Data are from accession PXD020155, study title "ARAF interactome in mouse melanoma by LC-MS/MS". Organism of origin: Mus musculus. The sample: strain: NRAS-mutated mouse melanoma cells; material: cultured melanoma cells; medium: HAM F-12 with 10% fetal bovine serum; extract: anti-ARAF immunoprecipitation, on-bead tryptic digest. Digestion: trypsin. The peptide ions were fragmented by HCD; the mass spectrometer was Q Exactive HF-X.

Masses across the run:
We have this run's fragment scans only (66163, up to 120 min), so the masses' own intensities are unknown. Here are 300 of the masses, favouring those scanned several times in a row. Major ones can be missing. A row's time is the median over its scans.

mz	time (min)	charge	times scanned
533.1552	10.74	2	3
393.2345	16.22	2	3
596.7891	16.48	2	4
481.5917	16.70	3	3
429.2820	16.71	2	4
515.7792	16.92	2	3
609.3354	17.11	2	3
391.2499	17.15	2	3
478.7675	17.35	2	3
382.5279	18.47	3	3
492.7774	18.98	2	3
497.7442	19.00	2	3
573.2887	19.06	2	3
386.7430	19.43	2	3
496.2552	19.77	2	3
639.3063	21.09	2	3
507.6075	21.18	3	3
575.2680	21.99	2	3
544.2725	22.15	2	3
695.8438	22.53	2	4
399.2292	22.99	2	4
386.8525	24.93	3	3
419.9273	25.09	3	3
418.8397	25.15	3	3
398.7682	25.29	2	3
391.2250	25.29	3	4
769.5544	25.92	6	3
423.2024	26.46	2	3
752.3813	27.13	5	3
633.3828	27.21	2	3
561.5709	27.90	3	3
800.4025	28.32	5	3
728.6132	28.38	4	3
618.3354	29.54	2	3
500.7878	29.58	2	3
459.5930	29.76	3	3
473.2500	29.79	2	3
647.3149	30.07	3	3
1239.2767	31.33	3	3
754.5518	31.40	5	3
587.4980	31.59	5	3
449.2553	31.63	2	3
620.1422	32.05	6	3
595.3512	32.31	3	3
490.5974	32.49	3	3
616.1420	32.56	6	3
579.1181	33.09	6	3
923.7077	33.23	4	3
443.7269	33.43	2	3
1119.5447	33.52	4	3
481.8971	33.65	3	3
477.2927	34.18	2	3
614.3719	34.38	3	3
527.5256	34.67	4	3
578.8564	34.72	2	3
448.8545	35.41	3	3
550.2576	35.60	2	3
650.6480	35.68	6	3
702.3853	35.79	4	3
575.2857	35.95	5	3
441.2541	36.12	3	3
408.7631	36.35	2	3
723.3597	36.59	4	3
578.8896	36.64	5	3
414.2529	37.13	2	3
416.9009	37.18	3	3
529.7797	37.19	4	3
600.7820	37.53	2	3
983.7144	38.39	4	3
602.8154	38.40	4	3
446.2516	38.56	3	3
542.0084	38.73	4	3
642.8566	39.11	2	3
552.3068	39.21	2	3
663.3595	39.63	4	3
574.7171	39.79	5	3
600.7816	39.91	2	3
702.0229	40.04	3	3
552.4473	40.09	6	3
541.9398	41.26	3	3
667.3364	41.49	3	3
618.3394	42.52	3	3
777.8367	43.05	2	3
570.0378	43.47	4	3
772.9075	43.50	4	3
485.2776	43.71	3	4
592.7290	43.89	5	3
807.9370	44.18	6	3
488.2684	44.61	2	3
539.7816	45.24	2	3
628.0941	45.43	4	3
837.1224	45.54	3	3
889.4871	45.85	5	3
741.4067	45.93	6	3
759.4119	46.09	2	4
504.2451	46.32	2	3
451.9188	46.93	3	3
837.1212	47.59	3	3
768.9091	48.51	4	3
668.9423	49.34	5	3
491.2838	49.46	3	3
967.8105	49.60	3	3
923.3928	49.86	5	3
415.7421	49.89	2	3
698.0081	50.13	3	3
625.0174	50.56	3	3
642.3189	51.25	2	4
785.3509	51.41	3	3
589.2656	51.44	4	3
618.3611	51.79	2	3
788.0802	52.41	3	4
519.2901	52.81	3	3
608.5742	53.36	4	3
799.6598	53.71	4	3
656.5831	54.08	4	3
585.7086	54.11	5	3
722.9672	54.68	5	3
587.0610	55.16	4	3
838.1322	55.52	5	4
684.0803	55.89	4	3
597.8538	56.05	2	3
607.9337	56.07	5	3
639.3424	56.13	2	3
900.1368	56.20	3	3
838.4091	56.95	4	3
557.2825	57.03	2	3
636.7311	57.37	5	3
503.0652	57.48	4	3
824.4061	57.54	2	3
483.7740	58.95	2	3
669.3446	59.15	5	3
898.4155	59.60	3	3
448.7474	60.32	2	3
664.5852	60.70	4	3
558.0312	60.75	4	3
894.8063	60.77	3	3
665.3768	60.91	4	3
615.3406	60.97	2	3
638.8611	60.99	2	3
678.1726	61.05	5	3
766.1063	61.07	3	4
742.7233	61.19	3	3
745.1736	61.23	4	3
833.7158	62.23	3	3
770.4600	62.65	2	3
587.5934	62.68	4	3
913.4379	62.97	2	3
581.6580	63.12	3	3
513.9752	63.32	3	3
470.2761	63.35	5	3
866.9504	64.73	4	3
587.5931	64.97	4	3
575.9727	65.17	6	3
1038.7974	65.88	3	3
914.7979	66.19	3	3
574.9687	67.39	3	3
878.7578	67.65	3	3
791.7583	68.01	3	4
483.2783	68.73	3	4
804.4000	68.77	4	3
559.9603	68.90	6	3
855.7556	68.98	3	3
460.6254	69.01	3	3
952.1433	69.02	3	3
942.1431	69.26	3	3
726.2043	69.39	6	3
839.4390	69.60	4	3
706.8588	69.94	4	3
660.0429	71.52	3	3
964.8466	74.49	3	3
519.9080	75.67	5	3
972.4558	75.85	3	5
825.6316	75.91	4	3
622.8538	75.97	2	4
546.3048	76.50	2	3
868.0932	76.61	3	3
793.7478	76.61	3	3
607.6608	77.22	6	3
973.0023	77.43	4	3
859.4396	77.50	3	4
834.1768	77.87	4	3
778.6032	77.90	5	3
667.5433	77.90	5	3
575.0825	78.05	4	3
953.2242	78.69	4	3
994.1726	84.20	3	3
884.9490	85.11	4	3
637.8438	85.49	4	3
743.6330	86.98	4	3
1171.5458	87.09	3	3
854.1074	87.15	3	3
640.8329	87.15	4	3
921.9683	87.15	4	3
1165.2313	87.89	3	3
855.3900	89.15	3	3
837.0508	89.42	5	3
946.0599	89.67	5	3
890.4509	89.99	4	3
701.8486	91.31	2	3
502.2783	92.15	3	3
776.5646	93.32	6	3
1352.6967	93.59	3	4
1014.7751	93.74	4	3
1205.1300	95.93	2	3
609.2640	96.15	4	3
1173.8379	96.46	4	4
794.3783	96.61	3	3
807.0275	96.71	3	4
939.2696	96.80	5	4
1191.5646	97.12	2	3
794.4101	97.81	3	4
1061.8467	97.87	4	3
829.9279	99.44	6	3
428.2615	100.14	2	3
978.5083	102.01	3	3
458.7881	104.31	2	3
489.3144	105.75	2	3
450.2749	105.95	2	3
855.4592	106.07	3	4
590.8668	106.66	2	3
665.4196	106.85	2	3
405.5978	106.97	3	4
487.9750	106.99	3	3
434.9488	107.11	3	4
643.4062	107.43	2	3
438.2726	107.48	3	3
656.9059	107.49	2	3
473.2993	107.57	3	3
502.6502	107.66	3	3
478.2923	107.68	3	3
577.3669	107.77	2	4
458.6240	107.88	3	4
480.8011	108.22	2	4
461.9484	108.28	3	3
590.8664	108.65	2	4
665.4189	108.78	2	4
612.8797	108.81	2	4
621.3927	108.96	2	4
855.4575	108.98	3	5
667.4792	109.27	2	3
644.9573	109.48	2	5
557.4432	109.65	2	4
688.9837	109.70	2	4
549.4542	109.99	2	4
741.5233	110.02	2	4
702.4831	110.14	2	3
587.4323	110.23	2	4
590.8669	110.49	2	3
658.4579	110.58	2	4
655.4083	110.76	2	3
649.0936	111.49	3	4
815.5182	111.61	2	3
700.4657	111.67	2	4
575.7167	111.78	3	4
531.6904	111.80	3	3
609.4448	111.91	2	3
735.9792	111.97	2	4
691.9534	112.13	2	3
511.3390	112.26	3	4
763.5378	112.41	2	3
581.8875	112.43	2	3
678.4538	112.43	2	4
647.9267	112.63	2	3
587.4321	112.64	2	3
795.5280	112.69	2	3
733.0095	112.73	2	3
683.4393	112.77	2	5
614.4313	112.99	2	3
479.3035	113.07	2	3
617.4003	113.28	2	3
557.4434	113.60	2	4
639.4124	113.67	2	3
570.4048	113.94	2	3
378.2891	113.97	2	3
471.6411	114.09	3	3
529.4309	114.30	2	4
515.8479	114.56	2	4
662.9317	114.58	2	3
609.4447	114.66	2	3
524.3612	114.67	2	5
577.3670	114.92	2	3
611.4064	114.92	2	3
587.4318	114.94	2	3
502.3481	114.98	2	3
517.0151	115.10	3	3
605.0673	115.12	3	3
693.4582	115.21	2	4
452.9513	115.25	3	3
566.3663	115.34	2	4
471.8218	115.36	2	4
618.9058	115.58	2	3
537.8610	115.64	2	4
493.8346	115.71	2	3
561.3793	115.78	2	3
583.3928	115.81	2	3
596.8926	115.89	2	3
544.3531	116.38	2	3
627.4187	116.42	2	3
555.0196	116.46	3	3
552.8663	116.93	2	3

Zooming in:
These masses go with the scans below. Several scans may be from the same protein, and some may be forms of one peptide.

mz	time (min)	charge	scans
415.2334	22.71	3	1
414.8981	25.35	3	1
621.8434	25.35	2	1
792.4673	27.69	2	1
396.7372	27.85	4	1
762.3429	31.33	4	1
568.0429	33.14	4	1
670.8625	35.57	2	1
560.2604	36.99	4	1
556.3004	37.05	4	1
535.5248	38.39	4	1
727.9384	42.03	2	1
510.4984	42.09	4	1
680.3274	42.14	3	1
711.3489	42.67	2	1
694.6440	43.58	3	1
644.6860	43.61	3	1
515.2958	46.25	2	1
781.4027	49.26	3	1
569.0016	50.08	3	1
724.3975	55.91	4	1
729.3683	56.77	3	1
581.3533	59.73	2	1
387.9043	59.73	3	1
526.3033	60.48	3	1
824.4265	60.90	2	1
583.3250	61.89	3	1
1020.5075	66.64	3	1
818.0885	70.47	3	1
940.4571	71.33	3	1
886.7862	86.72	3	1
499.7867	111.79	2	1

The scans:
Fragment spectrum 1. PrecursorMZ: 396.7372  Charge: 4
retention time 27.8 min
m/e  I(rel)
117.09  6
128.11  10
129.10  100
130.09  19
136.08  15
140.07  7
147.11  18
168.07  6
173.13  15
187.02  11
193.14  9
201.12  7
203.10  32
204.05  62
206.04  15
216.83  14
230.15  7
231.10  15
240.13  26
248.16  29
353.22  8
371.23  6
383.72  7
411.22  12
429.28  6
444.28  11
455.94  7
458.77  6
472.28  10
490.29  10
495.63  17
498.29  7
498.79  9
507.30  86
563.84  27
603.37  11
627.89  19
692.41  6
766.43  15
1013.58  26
Peptide: VTEKIPVRHLYTK, probability 0.99
Ion assignments: y1-H2O 129.10 | y8++ 507.30 | int. TE-CO 203.10 | y2 248.16 | y9++ 563.84 | y8 1013.58 | y1-NH3 130.09 | y10++ 627.89 | y1 147.11 | y12+++ 495.63 | a2 173.13 | imm. Y 136.08 | int. PVRHLY 766.43 | int. TE 231.10 | y3 411.22 | int. PVRHL 603.37 | int. PVRH 490.29 | int. TEKI 472.28 | y8-NH3++ 498.79 | y2-H2O 230.15 | y8-H2O++ 498.29 | b2 201.12 | y7++ 458.77 | int. EKI 371.23 | y11++ 692.41

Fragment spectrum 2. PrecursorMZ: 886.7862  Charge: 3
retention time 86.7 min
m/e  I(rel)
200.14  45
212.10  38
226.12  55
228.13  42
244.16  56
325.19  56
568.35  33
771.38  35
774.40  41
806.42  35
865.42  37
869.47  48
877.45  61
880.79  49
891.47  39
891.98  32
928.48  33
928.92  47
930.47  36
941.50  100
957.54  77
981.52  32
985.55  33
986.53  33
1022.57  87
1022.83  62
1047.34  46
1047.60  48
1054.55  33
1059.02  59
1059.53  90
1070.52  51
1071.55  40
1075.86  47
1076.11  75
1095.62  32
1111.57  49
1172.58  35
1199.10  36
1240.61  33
Peptide: ISRDRLSASSLTMESFAFLWAGGR, probability 0.60 / none of these, probability 0.40
Ion assignments: y8 877.45 | precursor-H2O+++ 880.79 | y10 1111.57 | b14++ 774.40 | y7 806.42 | b9 986.53 | y11 1240.61

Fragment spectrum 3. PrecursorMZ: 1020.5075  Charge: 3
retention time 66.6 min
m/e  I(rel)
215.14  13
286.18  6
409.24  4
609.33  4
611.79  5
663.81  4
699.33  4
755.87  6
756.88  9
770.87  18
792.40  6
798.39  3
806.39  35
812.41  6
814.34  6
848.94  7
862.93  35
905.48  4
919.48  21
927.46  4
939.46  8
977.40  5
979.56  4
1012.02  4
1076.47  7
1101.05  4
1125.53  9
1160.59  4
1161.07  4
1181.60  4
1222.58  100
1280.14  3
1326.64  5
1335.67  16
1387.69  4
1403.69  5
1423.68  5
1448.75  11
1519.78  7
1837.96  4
Peptide: TLASQDDKPLNYGHALLPGEGAAMAEYVK, probability 0.99
Ion assignments: y12 1222.58 | b16++ 862.93 | b15++ 806.39 | b17++ 919.48 | b14++ 770.87 | y13 1335.67 | b2 215.14 | y14 1448.75 | y11 1125.53 | y9 939.46 | y15 1519.78 | b3 286.18 | y12++ 611.79 | b13 1403.69 | y21++ 1101.05 | b23++ 1160.59 | y3 409.24 | b17 1837.96 | y5 609.33 | y26++ 1387.69 | y24++ 1280.14

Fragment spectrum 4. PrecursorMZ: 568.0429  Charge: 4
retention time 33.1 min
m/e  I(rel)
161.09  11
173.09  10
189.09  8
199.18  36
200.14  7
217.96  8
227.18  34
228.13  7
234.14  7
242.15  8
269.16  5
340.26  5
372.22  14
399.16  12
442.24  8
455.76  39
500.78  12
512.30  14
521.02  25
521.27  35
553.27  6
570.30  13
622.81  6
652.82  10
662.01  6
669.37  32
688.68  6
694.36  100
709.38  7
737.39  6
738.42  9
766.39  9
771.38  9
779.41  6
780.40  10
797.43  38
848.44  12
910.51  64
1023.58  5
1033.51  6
Peptide: STPERPTKQEDLERDLAQR, probability 0.60 / none of these, probability 0.40
Ion assignments: y17+++ 694.36 | y17++++ isotope 521.27 | y17++++ 521.02 | y8++ 500.78 | a2 161.09 | b2 189.09 | y10++ 622.81 | b5-H2O 553.27 | y16+++ 662.01

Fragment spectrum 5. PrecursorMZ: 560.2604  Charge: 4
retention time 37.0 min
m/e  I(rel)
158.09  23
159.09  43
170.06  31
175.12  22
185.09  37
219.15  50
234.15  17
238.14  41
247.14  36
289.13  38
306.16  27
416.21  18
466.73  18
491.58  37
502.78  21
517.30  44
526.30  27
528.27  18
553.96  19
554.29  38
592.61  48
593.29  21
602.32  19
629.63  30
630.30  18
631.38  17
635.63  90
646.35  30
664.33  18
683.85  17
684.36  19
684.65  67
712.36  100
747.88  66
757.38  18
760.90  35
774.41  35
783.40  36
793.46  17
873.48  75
Peptide: WFESTDGRTPETPSGDGSRR, probability 0.90
Ion assignments: y18+++ 635.63 | y19+++ 684.65 | y17+++ 592.61 | imm. W 159.09 | y4++ 238.14 | y14+++ 491.58 | a2 306.16 | y1-NH3 158.09 | y1 175.12 | y9++ 466.73 | y8++ 416.21 | y12++ 630.30

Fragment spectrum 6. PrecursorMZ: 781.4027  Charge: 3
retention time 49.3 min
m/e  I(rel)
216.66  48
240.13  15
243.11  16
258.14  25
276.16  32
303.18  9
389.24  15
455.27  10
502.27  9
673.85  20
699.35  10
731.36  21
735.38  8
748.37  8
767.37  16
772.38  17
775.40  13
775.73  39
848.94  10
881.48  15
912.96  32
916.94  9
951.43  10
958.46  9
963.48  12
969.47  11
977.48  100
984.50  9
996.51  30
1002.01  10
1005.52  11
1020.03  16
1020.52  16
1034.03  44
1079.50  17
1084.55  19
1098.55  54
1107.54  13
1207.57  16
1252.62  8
Peptide: RGLGAPLTDDQQSRLSEEIEK, probability 0.99
Ion assignments: b18++ 977.48 | b20++ 1098.55 | b19++ 1034.03 | precursor-NH3+++ 775.73 | y2 276.16 | b17++ 912.96 | b10 996.51 | y2-H2O 258.14 | y12++ 731.36 | y11++ 673.85 | y20-H2O++ 1084.55 | b9 881.48 | y3 389.24 | b11-NH3 1107.54 | precursor-H2O+++ 775.40 | b5 455.27 | y8++ 502.27 | b12 1252.62 | b14++ 748.37

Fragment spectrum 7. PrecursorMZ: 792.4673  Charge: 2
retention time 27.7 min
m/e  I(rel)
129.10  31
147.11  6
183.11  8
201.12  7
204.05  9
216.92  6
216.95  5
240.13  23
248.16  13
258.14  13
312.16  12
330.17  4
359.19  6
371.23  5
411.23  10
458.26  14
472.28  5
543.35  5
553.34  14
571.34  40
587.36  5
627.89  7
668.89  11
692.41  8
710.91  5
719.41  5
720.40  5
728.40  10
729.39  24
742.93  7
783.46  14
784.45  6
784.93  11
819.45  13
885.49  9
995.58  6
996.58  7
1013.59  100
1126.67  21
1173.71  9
Same neutral mass as scan 1, in a different charge state and at about the same time. Recurring here: that scan's b2, y1, y2, y3, y8, y10++ and y11++.
Peptide: VTEKIPVRHLYTK, probability 0.99
Ion assignments: y8 1013.59 | b5 571.34 | y1-H2O 129.10 | int. EK-H2O 240.13 | y9 1126.67 | b4 458.26 | precursor-H2O++ 783.46 | b5-H2O 553.34 | y2 248.16 | int. EK 258.14 | b3-H2O 312.16 | b11++ 668.89 | y3 411.23 | b10 1173.71 | b2-H2O 183.11 | y11++ 692.41 | b2 201.12 | y8-H2O isotope 996.58 | y10++ 627.89 | y12++ 742.93 | int. TEK 359.19 | y8-H2O 995.58 | y1 147.11 | b12++ 719.41 | int. TEKI 472.28 | int. EKI 371.23 | b10++ 587.36 | a5 543.35 | b3 330.17

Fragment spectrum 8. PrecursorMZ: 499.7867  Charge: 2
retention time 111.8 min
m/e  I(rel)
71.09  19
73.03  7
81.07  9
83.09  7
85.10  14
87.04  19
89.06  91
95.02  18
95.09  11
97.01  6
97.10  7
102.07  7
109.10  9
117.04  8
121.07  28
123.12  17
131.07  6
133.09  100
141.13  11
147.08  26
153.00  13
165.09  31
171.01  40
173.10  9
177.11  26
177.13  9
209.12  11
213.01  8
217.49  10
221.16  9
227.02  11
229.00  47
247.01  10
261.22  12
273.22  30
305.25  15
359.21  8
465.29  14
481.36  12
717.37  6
Peptide: no reliable match

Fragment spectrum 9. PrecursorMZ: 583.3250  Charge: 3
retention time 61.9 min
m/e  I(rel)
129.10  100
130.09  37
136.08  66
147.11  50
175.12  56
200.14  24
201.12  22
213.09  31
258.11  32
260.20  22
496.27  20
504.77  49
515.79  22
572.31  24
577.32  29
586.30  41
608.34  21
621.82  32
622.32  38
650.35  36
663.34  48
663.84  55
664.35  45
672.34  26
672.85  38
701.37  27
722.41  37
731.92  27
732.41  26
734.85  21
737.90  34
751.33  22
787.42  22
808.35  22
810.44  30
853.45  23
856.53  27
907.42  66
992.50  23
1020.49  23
Peptide: [Acetyl]-SRYLRPPNTSLFVR, probability 0.90
Ion assignments: imm. Y 136.08 | y1 175.12 | b8-H2O++ 504.77 | b11++ 664.35 | y6 722.41 | b12++ 737.90 | precursor-H2O+++ 577.32 | b5-NH3 701.37 | y12++ 731.92 | b13++ 787.42 | y9++ 515.79

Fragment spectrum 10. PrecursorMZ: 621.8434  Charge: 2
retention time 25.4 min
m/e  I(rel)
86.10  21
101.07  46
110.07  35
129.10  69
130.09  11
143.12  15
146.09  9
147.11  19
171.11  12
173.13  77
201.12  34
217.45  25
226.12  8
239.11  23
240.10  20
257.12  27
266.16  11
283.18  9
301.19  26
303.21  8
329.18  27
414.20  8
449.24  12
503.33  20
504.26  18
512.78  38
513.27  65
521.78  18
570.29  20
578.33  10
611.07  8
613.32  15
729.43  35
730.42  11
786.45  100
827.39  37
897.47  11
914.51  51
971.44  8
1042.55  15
Peptide: SLQQGPESLRK, probability 0.99
Ion assignments: y7 786.45 | a2 173.13 | y1-H2O 129.10 | y9-NH3++ 513.27 | y8 914.51 | imm. Q 101.07 | y9-H2O++ 512.78 | b8 827.39 | y6 729.43 | b2 201.12 | b3 329.18 | int. QQ 257.12 | a3 301.19 | imm. L/I 86.10 | y4 503.33 | y1 147.11 | y9++ 521.78 | y8-NH3++ 449.24 | y1-NH3 130.09 | y10++ 578.33 | y2 303.21

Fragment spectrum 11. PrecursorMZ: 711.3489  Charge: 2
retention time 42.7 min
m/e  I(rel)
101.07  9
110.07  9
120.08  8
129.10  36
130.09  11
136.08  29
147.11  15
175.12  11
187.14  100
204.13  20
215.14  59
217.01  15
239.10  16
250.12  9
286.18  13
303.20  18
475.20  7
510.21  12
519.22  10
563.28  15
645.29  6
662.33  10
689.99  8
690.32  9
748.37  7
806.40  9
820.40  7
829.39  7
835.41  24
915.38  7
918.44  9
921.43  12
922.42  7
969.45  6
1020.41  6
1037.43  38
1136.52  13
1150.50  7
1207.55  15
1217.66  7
Peptide: TLASQDDKPLNYG, probability 0.99
Ion assignments: a2 187.14 | b2 215.14 | imm. Y 136.08 | y2 239.10 | y11 1207.55 | y5 563.28 | b3 286.18 | y10 1136.52 | y8 921.43 | y7 806.40 | imm. Q 101.07

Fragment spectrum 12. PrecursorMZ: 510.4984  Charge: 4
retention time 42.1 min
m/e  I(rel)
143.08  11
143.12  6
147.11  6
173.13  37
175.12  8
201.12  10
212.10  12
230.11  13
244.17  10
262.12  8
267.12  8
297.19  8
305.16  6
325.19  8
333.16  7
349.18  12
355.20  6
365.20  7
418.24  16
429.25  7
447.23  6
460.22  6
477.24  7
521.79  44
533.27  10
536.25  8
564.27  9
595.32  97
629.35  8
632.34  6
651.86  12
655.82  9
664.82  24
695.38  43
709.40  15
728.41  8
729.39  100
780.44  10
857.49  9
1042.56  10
Peptide: FGDRNGLSHSLSGFSQSSR, probability 0.90
Ion assignments: b13++ 664.82 | y3 349.18 | y5 564.27 | b13-H2O++ 655.82 | y1 175.12 | b10++ 536.25 | y4 477.24 | y4-NH3 460.22
Likely also present: AASIFGGAKPVDTAAR (3+), giving b2 143.08 | b3 230.11 | y4 418.24 | y5 533.27 | y6 632.34 | y7 729.39 | y8 857.49 | y11 1042.56

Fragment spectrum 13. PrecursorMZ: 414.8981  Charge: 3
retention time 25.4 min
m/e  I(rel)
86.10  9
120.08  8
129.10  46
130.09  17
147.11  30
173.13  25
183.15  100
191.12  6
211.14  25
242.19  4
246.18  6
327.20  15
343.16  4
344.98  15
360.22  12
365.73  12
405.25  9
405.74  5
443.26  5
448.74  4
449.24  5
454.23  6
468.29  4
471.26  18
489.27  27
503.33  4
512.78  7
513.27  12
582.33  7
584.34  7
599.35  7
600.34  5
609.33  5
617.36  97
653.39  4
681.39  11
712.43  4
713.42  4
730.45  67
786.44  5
Same neutral mass as scan 10, in a different charge state and at about the same time. The peaks in common include that scan's y1, y4 and y7.
Peptide: SLQQGPESLRK, probability 0.90
Ion assignments: y1-H2O 129.10 | y1 147.11 | a2 173.13 | y1-NH3 130.09 | y9-NH3++ 513.27 | imm. L/I 86.10 | y9-H2O++ 512.78 | y8-NH3++ 449.24 | y7 786.44 | y8-H2O++ 448.74 | y4 503.33

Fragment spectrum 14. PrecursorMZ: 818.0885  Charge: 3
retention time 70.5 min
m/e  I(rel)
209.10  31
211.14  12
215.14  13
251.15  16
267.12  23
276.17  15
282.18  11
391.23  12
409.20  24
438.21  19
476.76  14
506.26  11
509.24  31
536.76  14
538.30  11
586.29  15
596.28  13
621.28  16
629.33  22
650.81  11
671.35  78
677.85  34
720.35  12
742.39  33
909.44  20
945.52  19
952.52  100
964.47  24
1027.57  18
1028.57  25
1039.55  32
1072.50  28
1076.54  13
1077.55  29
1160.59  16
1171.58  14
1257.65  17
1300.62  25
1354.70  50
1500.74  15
Peptide: ADGPRPSLDYVELSPLAPSSPQR, probability 0.90
Ion assignments: y9 952.52 | y6 671.35 | y7 742.39 | y10 1039.55 | b10 1072.50 | b12 1300.62 | b9 909.44 | b14 1500.74 | b11++ 586.29 | b10++ 536.76 | b11 1171.58 | y9++ 476.76 | int. PL 211.14 | int. PLA 282.18 | b12++ 650.81

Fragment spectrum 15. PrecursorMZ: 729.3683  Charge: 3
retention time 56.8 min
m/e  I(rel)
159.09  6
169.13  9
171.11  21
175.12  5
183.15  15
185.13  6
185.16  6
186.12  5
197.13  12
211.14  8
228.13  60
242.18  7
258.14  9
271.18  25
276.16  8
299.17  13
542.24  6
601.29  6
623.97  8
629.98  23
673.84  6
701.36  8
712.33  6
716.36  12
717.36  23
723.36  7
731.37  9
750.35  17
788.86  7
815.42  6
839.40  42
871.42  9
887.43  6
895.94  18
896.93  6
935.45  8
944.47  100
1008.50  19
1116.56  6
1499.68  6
Relative to scan 6, the neutral mass is about 156.10 Da lighter. Recurring here: that scan's y2 and y12++. Moved by the same mass: that scan's b5 to 299.17 (b4 here).
Peptide: GLGAPLTDDQQSRLSEEIEK, probability 0.90
Ion assignments: y16++ 944.47 | b3 228.13 | y14++ 839.40 | a4 271.18 | b2 171.11 | y18++ 1008.50 | y15++ 895.94 | int. PL-CO 183.15 | b4 299.17 | y12++ 731.37 | y2-H2O 258.14 | y2 276.16 | int. PL 211.14 | precursor-H2O+++ 723.36 | y15-NH3++ 887.43 | int. PLTDD 542.24

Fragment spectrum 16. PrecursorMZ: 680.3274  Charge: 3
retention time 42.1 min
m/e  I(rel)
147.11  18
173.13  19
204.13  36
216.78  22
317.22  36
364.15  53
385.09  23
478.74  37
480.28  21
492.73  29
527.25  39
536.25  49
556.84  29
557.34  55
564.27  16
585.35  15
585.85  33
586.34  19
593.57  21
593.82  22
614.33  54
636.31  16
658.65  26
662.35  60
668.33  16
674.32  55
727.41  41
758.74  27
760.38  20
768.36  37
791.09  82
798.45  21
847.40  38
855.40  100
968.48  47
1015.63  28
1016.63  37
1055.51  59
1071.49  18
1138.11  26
Peptide: FGDRNGLSHSLSGFSQSSR, probability 0.90
Ion assignments: y8 855.40 | y10 1055.51 | precursor-H2O+++ 674.32 | b10++ 536.25 | y9 968.48 | b10-H2O++ 527.25 | b8 847.40 | y7 768.36 | b9++ 492.73 | b7 760.38 | b10 1071.49 | y5 564.27 | b12++ 636.31

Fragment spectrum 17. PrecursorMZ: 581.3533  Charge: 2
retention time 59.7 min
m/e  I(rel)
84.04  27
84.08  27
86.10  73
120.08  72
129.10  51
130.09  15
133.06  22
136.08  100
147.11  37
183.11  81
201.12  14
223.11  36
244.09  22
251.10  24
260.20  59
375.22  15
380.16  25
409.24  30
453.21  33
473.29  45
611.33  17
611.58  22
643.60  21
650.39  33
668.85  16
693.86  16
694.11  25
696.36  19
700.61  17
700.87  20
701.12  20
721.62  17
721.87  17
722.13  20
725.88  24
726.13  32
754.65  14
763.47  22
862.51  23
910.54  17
Peptide: LSVGFELLRK, probability 0.90
Ion assignments: b2-H2O 183.11 | imm. L/I 86.10 | imm. F 120.08 | y1-H2O 129.10 | y1 147.11 | imm. K-NH3 84.08 | imm. E-H2O 84.04 | y7 862.51 | y1-NH3 130.09 | b2 201.12
Likely also present: YSFLFKDLK (2+), giving b2 251.10 | y2 260.20 | y3 375.22 | y5 650.39 | y6 763.47 | y7 910.54

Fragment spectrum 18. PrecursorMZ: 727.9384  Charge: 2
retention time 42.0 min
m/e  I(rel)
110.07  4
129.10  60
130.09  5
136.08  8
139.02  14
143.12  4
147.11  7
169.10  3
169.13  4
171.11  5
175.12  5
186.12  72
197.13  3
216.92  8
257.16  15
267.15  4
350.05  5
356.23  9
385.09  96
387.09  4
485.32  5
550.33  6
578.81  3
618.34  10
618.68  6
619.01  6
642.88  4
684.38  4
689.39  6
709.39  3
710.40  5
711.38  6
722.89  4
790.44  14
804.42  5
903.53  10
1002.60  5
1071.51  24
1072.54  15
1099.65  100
Peptide: VAGKPVLTAVSGVTR, probability 0.99
Ion assignments: y11 1099.65 | int. AGK 257.16 | y8 790.44 | y9 903.53 | b4 356.23 | y7 689.39 | y11++ 550.33 | y1 175.12 | b2 171.11 | y10 1002.60 | a2 143.12 | y13++ 642.88

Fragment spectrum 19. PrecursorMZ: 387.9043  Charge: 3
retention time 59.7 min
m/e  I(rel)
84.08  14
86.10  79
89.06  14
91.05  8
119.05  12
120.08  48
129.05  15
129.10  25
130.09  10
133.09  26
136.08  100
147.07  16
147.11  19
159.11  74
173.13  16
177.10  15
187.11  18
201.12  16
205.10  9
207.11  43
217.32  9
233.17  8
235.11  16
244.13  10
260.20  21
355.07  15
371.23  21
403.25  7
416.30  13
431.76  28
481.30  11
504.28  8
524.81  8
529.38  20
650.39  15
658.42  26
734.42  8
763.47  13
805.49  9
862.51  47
Same neutral mass as scan 17, at another charge and at about the same time. Recurring here: scan 17's b2, y1 and y7.
Peptide: LSVGFELLRK, probability 0.99
Ion assignments: imm. L/I 86.10 | int. SV-CO 159.11 | imm. F 120.08 | y7 862.51 | y7++ 431.76 | y5 658.42 | y1-H2O 129.10 | y4 529.38 | y1 147.11 | int. SV 187.11 | a2 173.13 | b2 201.12 | int. GF-CO 177.10 | imm. K-NH3 84.08 | y3 416.30 | y8++ 481.30 | y1-NH3 130.09 | int. SVG 244.13 | int. GF 205.10 | y6 805.49 | b5 504.28 | y9++ 524.81 | y6++ 403.25

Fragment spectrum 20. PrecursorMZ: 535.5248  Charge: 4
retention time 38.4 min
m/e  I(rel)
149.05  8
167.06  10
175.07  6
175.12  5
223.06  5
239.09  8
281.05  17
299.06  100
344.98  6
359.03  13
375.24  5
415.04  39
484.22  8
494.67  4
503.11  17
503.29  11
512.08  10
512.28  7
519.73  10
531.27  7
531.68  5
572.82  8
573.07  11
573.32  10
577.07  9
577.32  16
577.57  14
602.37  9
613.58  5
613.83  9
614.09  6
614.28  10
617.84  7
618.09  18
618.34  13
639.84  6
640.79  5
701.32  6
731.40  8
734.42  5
Peptide: RGPTSDSHEALEKEVQSLR, probability 0.99
Ion assignments: y4 503.29 | b10++ 519.73 | y5 602.37 | y6 731.40 | b9++ 484.22 | precursor-NH3++++ 531.27 | b7 701.32 | y3 375.24 | y1 175.12 | b12++ 640.79

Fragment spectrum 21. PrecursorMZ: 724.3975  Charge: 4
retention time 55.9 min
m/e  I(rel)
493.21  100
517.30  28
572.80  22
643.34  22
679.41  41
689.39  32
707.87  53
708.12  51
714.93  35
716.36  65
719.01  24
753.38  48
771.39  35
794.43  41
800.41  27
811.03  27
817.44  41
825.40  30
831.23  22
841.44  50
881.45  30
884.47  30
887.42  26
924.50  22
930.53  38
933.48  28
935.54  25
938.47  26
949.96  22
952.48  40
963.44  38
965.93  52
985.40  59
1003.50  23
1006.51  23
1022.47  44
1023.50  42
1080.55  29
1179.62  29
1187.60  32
Peptide: AVEMHSAVIAAVKPLSSSSVLQESPTKK, probability 0.90
Ion assignments: y7 817.44 | y15++ 794.43 | y8 930.53 | y6 689.39 | b8 825.40 | b18-NH3++ 881.45 | b12 1179.62 | b11 1080.55 | b19++ 933.48 | y7-NH3 800.41 | b9 938.47 | b19-H2O++ 924.50

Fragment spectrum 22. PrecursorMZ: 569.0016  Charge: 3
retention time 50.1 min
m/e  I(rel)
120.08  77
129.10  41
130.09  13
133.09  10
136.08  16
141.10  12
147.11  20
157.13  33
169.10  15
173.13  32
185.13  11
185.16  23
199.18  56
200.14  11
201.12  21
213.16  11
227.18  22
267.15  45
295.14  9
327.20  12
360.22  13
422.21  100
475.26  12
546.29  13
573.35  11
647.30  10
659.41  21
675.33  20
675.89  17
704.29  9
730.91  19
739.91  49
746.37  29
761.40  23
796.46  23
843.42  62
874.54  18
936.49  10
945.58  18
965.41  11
Peptide: ILEGFSLASKPLSSKK, probability 0.90
Ion assignments: imm. F 120.08 | a2 199.18 | y14++ 739.91 | y1-H2O 129.10 | y15++ 796.46 | b2 227.18 | y6 659.41 | y1 147.11 | y14-H2O++ 730.91 | y9 945.58 | y8 874.54 | y1-NH3 130.09 | y11++ 573.35

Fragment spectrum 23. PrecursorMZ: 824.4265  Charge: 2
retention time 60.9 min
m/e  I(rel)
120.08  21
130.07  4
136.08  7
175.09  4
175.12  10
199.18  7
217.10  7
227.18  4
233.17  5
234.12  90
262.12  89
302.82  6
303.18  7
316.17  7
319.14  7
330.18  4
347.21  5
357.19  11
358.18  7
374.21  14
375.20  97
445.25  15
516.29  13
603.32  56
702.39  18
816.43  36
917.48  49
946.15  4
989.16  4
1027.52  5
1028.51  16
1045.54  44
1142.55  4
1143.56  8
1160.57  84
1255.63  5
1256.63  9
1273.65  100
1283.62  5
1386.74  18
Peptide: NFILDQTNVSAAAQR, probability 0.99
Ion assignments: y12 1273.65 | b3 375.20 | a2 234.12 | b2 262.12 | y11 1160.57 | y9 917.48 | b9 1045.54 | y8 816.43 | imm. F 120.08 | y7 702.39 | y13 1386.74 | b9-NH3 1028.51 | y4 445.25 | y3 374.21 | y5 516.29 | b3-H2O 357.19 | y1 175.12 | b12-H2O 1256.63 | b3-NH3 358.18 | y2 303.18 | int. IL-CO 199.18 | b9-H2O 1027.52 | a3 347.21 | y12-H2O 1255.63 | int. IL 227.18 | y11-H2O 1142.55

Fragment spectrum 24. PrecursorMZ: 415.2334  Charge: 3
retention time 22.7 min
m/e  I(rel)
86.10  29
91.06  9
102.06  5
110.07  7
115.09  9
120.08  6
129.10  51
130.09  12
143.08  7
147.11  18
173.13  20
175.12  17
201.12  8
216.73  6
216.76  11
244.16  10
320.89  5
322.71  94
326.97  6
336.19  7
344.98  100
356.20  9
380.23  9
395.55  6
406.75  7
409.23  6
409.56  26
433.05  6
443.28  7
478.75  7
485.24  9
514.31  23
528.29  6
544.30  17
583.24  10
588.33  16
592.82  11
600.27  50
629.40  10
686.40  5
Peptide: RAQEDISRLR, probability 0.99
Ion assignments: y5++ 322.71 | b5 600.27 | imm. L/I 86.10 | precursor-NH3+++ 409.56 | y4-NH3 514.31 | int. IS-CO 173.13 | y9++ 544.30 | y1 175.12 | b5-NH3 583.24 | y6++ 380.23 | b4 485.24 | b3 356.20 | int. IS 201.12 | b8++ 478.75 | precursor-H2O+++ 409.23 | imm. E 102.06

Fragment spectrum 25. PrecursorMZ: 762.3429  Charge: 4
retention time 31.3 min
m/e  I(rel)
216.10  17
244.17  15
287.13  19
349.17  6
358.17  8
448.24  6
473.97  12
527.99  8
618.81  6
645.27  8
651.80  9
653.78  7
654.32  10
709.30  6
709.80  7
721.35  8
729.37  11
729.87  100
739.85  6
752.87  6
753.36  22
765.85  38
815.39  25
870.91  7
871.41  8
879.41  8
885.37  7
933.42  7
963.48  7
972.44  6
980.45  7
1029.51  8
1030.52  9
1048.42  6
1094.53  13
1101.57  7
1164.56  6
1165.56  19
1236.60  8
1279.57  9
Peptide: FTHAKEEEDSDQVEVPRDQENDVSDK, probability 0.90
Ion assignments: y13++ 765.85 | y14++ 815.39 | y11++ 651.80 | y15-NH3++ isotope 871.41 | y15++ 879.41 | b11++ 645.27 | y17++ 980.45 | y15-NH3++ 870.91 | b12++ isotope 709.80 | y24+++ 933.42 | y3 349.17 | b12++ 709.30 | y4 448.24 | b8 972.44

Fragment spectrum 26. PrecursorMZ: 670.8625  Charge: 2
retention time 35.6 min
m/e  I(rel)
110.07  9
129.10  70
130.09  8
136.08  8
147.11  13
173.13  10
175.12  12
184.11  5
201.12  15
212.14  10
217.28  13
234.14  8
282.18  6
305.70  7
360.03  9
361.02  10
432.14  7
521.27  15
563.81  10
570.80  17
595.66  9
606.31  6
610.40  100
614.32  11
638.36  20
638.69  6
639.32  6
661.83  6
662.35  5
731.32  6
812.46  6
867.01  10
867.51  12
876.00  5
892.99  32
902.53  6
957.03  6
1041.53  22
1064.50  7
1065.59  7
Peptide: LSVGGDSDPPLKR, probability 0.99
Ion assignments: y5 610.40 | y10 1041.53 | y11++ 570.80 | y10++ 521.27 | b2 201.12 | y1 175.12 | y12++ 614.32 | a2 173.13 | b8 731.32 | b3-H2O 282.18 | y7 812.46 | precursor-NH3++ 662.35

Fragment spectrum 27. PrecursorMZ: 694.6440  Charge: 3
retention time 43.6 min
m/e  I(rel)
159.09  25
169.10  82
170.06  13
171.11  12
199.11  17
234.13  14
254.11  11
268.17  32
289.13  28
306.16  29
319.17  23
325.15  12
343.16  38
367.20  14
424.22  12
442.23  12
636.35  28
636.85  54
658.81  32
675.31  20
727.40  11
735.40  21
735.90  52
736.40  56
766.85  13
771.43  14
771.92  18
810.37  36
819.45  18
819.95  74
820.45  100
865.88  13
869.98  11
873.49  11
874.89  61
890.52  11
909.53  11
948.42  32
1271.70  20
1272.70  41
Peptide: WFESTDGRTPETPSGDGSR, probability 0.90
Ion assignments: y17++ 874.89 | int. TPSG 343.16 | y16++ 810.37 | y13++ 658.81 | y18++ 948.42 | a2 306.16 | imm. W 159.09 | y3 319.17 | y7 675.31 | y15++ 766.85 | y17-H2O++ 865.88

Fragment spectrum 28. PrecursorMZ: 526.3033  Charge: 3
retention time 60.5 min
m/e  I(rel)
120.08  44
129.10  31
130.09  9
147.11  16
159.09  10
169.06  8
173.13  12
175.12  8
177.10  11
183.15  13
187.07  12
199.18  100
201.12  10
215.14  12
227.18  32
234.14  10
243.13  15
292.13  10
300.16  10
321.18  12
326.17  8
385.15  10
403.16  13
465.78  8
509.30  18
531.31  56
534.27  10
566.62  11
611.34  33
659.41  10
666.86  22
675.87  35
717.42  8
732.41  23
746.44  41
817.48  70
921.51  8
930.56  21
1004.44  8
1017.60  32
Relative to scan 22, the neutral mass is about 128.09 Da lighter. Shared peaks include that scan's b2 and y1. Moved by the same mass, divided by the ion's charge: scan 22's y6 to 531.31 (y5 here), y8 to 746.44 (y7 here), y9 to 817.48 (y8 here), y11++ to 509.30 (y10++ here), y14++ to 675.87 (y13++ here).
Peptide: ILEGFSLASKPLSSK, probability 0.99
Ion assignments: a2 199.18 | y8 817.48 | y5 531.31 | imm. F 120.08 | y7 746.44 | y13++ 675.87 | y12++ 611.34 | y10 1017.60 | b2 227.18 | y1-H2O 129.10 | y14++ 732.41 | y13-H2O++ 666.86 | y9 930.56 | y10++ 509.30 | y1 147.11 | int. LE 243.13 | y3 321.18 | int. LE-CO 215.14 | int. EG 187.07 | int. SL-CO 173.13 | int. LEG 300.16 | int. SL 201.12 | y6 659.41 | int. GFS 292.13 | y2 234.14 | y1-NH3 130.09 | int. EG-H2O 169.06 | y9++ 465.78

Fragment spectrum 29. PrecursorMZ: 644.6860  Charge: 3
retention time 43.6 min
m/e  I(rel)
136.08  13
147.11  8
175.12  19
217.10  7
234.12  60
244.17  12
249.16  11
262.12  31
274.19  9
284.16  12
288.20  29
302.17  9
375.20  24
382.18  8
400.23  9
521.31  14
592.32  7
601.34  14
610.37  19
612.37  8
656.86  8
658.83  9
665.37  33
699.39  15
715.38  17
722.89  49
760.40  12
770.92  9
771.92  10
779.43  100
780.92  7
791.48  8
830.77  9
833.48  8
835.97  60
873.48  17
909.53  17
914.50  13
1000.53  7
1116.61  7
Peptide: NFILDQTNVSAAAQRRK, probability 0.90
Ion assignments: y14++ 779.43 | y15++ 835.97 | a2 234.12 | y13++ 722.89 | y12++ 665.37 | b2 262.12 | b3 375.20 | y12-NH3++ 656.86 | y1 147.11
Likely also present: TSLILNKDDIR (2+), giving y1 175.12 | y2 288.20 | b3 302.17 | y6 760.40 | y7 873.48 | b9 1000.53

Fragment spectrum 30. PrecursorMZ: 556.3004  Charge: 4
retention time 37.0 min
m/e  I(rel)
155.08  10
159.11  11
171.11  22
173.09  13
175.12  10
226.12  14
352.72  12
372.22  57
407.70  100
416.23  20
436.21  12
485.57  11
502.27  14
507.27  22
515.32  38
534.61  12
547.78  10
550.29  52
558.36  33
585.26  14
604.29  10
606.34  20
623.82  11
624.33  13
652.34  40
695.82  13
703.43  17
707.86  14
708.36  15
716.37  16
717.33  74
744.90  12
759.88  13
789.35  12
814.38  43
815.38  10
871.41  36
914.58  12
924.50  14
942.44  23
Peptide: HQLQVQAESALKEQEDLKK, probability 0.60 / none of these, probability 0.40
Ion assignments: b4 507.27 | b5 606.34 | y13++ 744.90

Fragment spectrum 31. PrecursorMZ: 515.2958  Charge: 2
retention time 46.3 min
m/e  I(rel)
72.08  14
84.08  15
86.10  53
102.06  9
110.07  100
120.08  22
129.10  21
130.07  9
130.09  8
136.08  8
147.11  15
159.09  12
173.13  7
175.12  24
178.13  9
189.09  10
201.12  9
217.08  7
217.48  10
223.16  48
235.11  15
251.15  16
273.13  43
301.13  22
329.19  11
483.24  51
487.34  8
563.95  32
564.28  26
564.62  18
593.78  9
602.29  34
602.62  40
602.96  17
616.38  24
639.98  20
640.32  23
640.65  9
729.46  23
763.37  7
Peptide: NWIEALRK, probability 0.98
Ion assignments: imm. L/I 86.10 | a2 273.13 | y5 616.38 | y6 729.46 | b2 301.13 | y1-H2O 129.10 | imm. K-NH3 84.08 | y1 147.11 | imm. W 159.09 | imm. E 102.06 | y4 487.34 | y1-NH3 130.09

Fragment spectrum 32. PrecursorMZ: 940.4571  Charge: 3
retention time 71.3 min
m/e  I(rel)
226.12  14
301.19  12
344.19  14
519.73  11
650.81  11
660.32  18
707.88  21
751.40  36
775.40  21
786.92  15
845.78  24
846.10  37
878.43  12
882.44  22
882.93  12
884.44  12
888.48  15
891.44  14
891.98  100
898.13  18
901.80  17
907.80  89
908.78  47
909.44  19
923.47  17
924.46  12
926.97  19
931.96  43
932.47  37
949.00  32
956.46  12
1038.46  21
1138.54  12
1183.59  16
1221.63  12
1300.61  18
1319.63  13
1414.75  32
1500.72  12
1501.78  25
Peptide: ADGPRPSLDYVELSPLAPSS[Phospho]PQRMR, probability 0.45 / ADGPRPSLDYVELSPLAPS[Phospho]SPQRMR, probability 0.15 / none of these, probability 0.40
The doubt is over which residue is modified.
Ion assignments, assuming the first: precursor-H3PO4+++ 907.80 | b17-H2O++ 882.44 | y8 1038.46 | b9 909.44 | b12 1300.61 | y11++ 660.32 | b17++ 891.44 | y5++ 344.19 | y11 1319.63 | y11-H3PO4 1221.63 | y23+++ 878.43 | b17-NH3++ 882.93 | b14 1500.72 | b12++ 650.81 | y8++ 519.73

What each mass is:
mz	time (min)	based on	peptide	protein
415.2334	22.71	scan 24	RAQEDISRLR	Rnf40 (or a close relative)
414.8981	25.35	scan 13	SLQQGPESLRK	Triobp
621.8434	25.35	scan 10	SLQQGPESLRK	Triobp
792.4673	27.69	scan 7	VTEKIPVRHLYTK	Hnrnpu
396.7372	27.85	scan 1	VTEKIPVRHLYTK	Hnrnpu
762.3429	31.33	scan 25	FTHAKEEEDSDQVEVPRDQENDVSDK	Gpatch1
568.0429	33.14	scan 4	STPERPTKQEDLERDLAQR (uncertain)	Triobp, if the peptide is right
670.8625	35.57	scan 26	LSVGGDSDPPLKR	Zc3h11a
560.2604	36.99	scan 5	WFESTDGRTPETPSGDGSRR	Triobp
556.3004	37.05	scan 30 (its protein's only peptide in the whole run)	HQLQVQAESALKEQEDLKK (uncertain)	Eea1, if the peptide is right (rests on one peptide)
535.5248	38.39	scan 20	RGPTSDSHEALEKEVQSLR	Triobp
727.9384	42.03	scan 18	VAGKPVLTAVSGVTR	Zc3h11a
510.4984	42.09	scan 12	FGDRNGLSHSLSGFSQSSR	Nkap
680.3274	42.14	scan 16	FGDRNGLSHSLSGFSQSSR	Nkap
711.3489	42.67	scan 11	TLASQDDKPLNYG	Nkap
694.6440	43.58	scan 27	WFESTDGRTPETPSGDGSR	Triobp
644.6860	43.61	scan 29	NFILDQTNVSAAAQRRK	Hnrnpu
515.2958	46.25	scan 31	NWIEALRK	Triobp
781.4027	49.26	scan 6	RGLGAPLTDDQQSRLSEEIEK	Triobp
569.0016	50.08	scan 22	ILEGFSLASKPLSSKK	Gpatch1
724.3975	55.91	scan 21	AVEMHSAVIAAVKPLSSSSVLQESPTKK	Zc3h11a
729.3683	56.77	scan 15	GLGAPLTDDQQSRLSEEIEK	Triobp
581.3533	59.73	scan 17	LSVGFELLRK	Gpatch1
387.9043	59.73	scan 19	LSVGFELLRK	Gpatch1
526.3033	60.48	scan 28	ILEGFSLASKPLSSK	Gpatch1
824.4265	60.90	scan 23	NFILDQTNVSAAAQR	Hnrnpu
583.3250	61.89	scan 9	[Acetyl]-SRYLRPPNTSLFVR	Srsf10
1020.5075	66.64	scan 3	TLASQDDKPLNYGHALLPGEGAAMAEYVK	Nkap
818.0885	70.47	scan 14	ADGPRPSLDYVELSPLAPSSPQR	Triobp
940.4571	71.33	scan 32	ADGPRPSLDYVELSPLAPSS[Phospho]PQRMR (only a guess)	Triobp, if the peptide is right
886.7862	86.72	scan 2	ISRDRLSASSLTMESFAFLWAGGR (uncertain)	Hnrnpu, if the peptide is right
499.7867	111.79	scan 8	unlabelled	-

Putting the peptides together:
- Scans 1, 7, 23 and 29: 3 peptides of Heterogeneous nuclear ribonucleoprotein U (Hnrnpu, Q8VEK3). These scans cover residues 316-328 and 552-568 of its 800 residues. Scan 2 may belong here too.
- Scans 3, 11, 12 and 16: 3 peptides of NF-kappa-B-activating protein (Nkap, Q9D0F4). These scans cover residues 48-66 and 298-326 of its 415 residues.
- Scans 5, 6, 10, 13, 14, 15, 20, 27 and 31: 8 peptides of TRIO and F-actin-binding protein (Triobp, Q99KW3). These scans cover residues 1526-1533, 1585-1607, 1639-1678, 1708-1726 and 1829-1839 of its 2014 residues. Scans 4 and 32 may belong here too.
- Scans 17, 19, 22, 25 and 28: 4 peptides of G patch domain-containing protein 1 (Gpatch1, Q9DBM1). These scans cover residues 153-162, 346-361 and 569-594 of its 930 residues.
- Scans 18, 21 and 26: 3 peptides of Zinc finger CCCH domain-containing protein 11A (Zc3h11a, Q6NZF1). These scans cover residues 288-300, 574-588 and 654-681 of its 792 residues.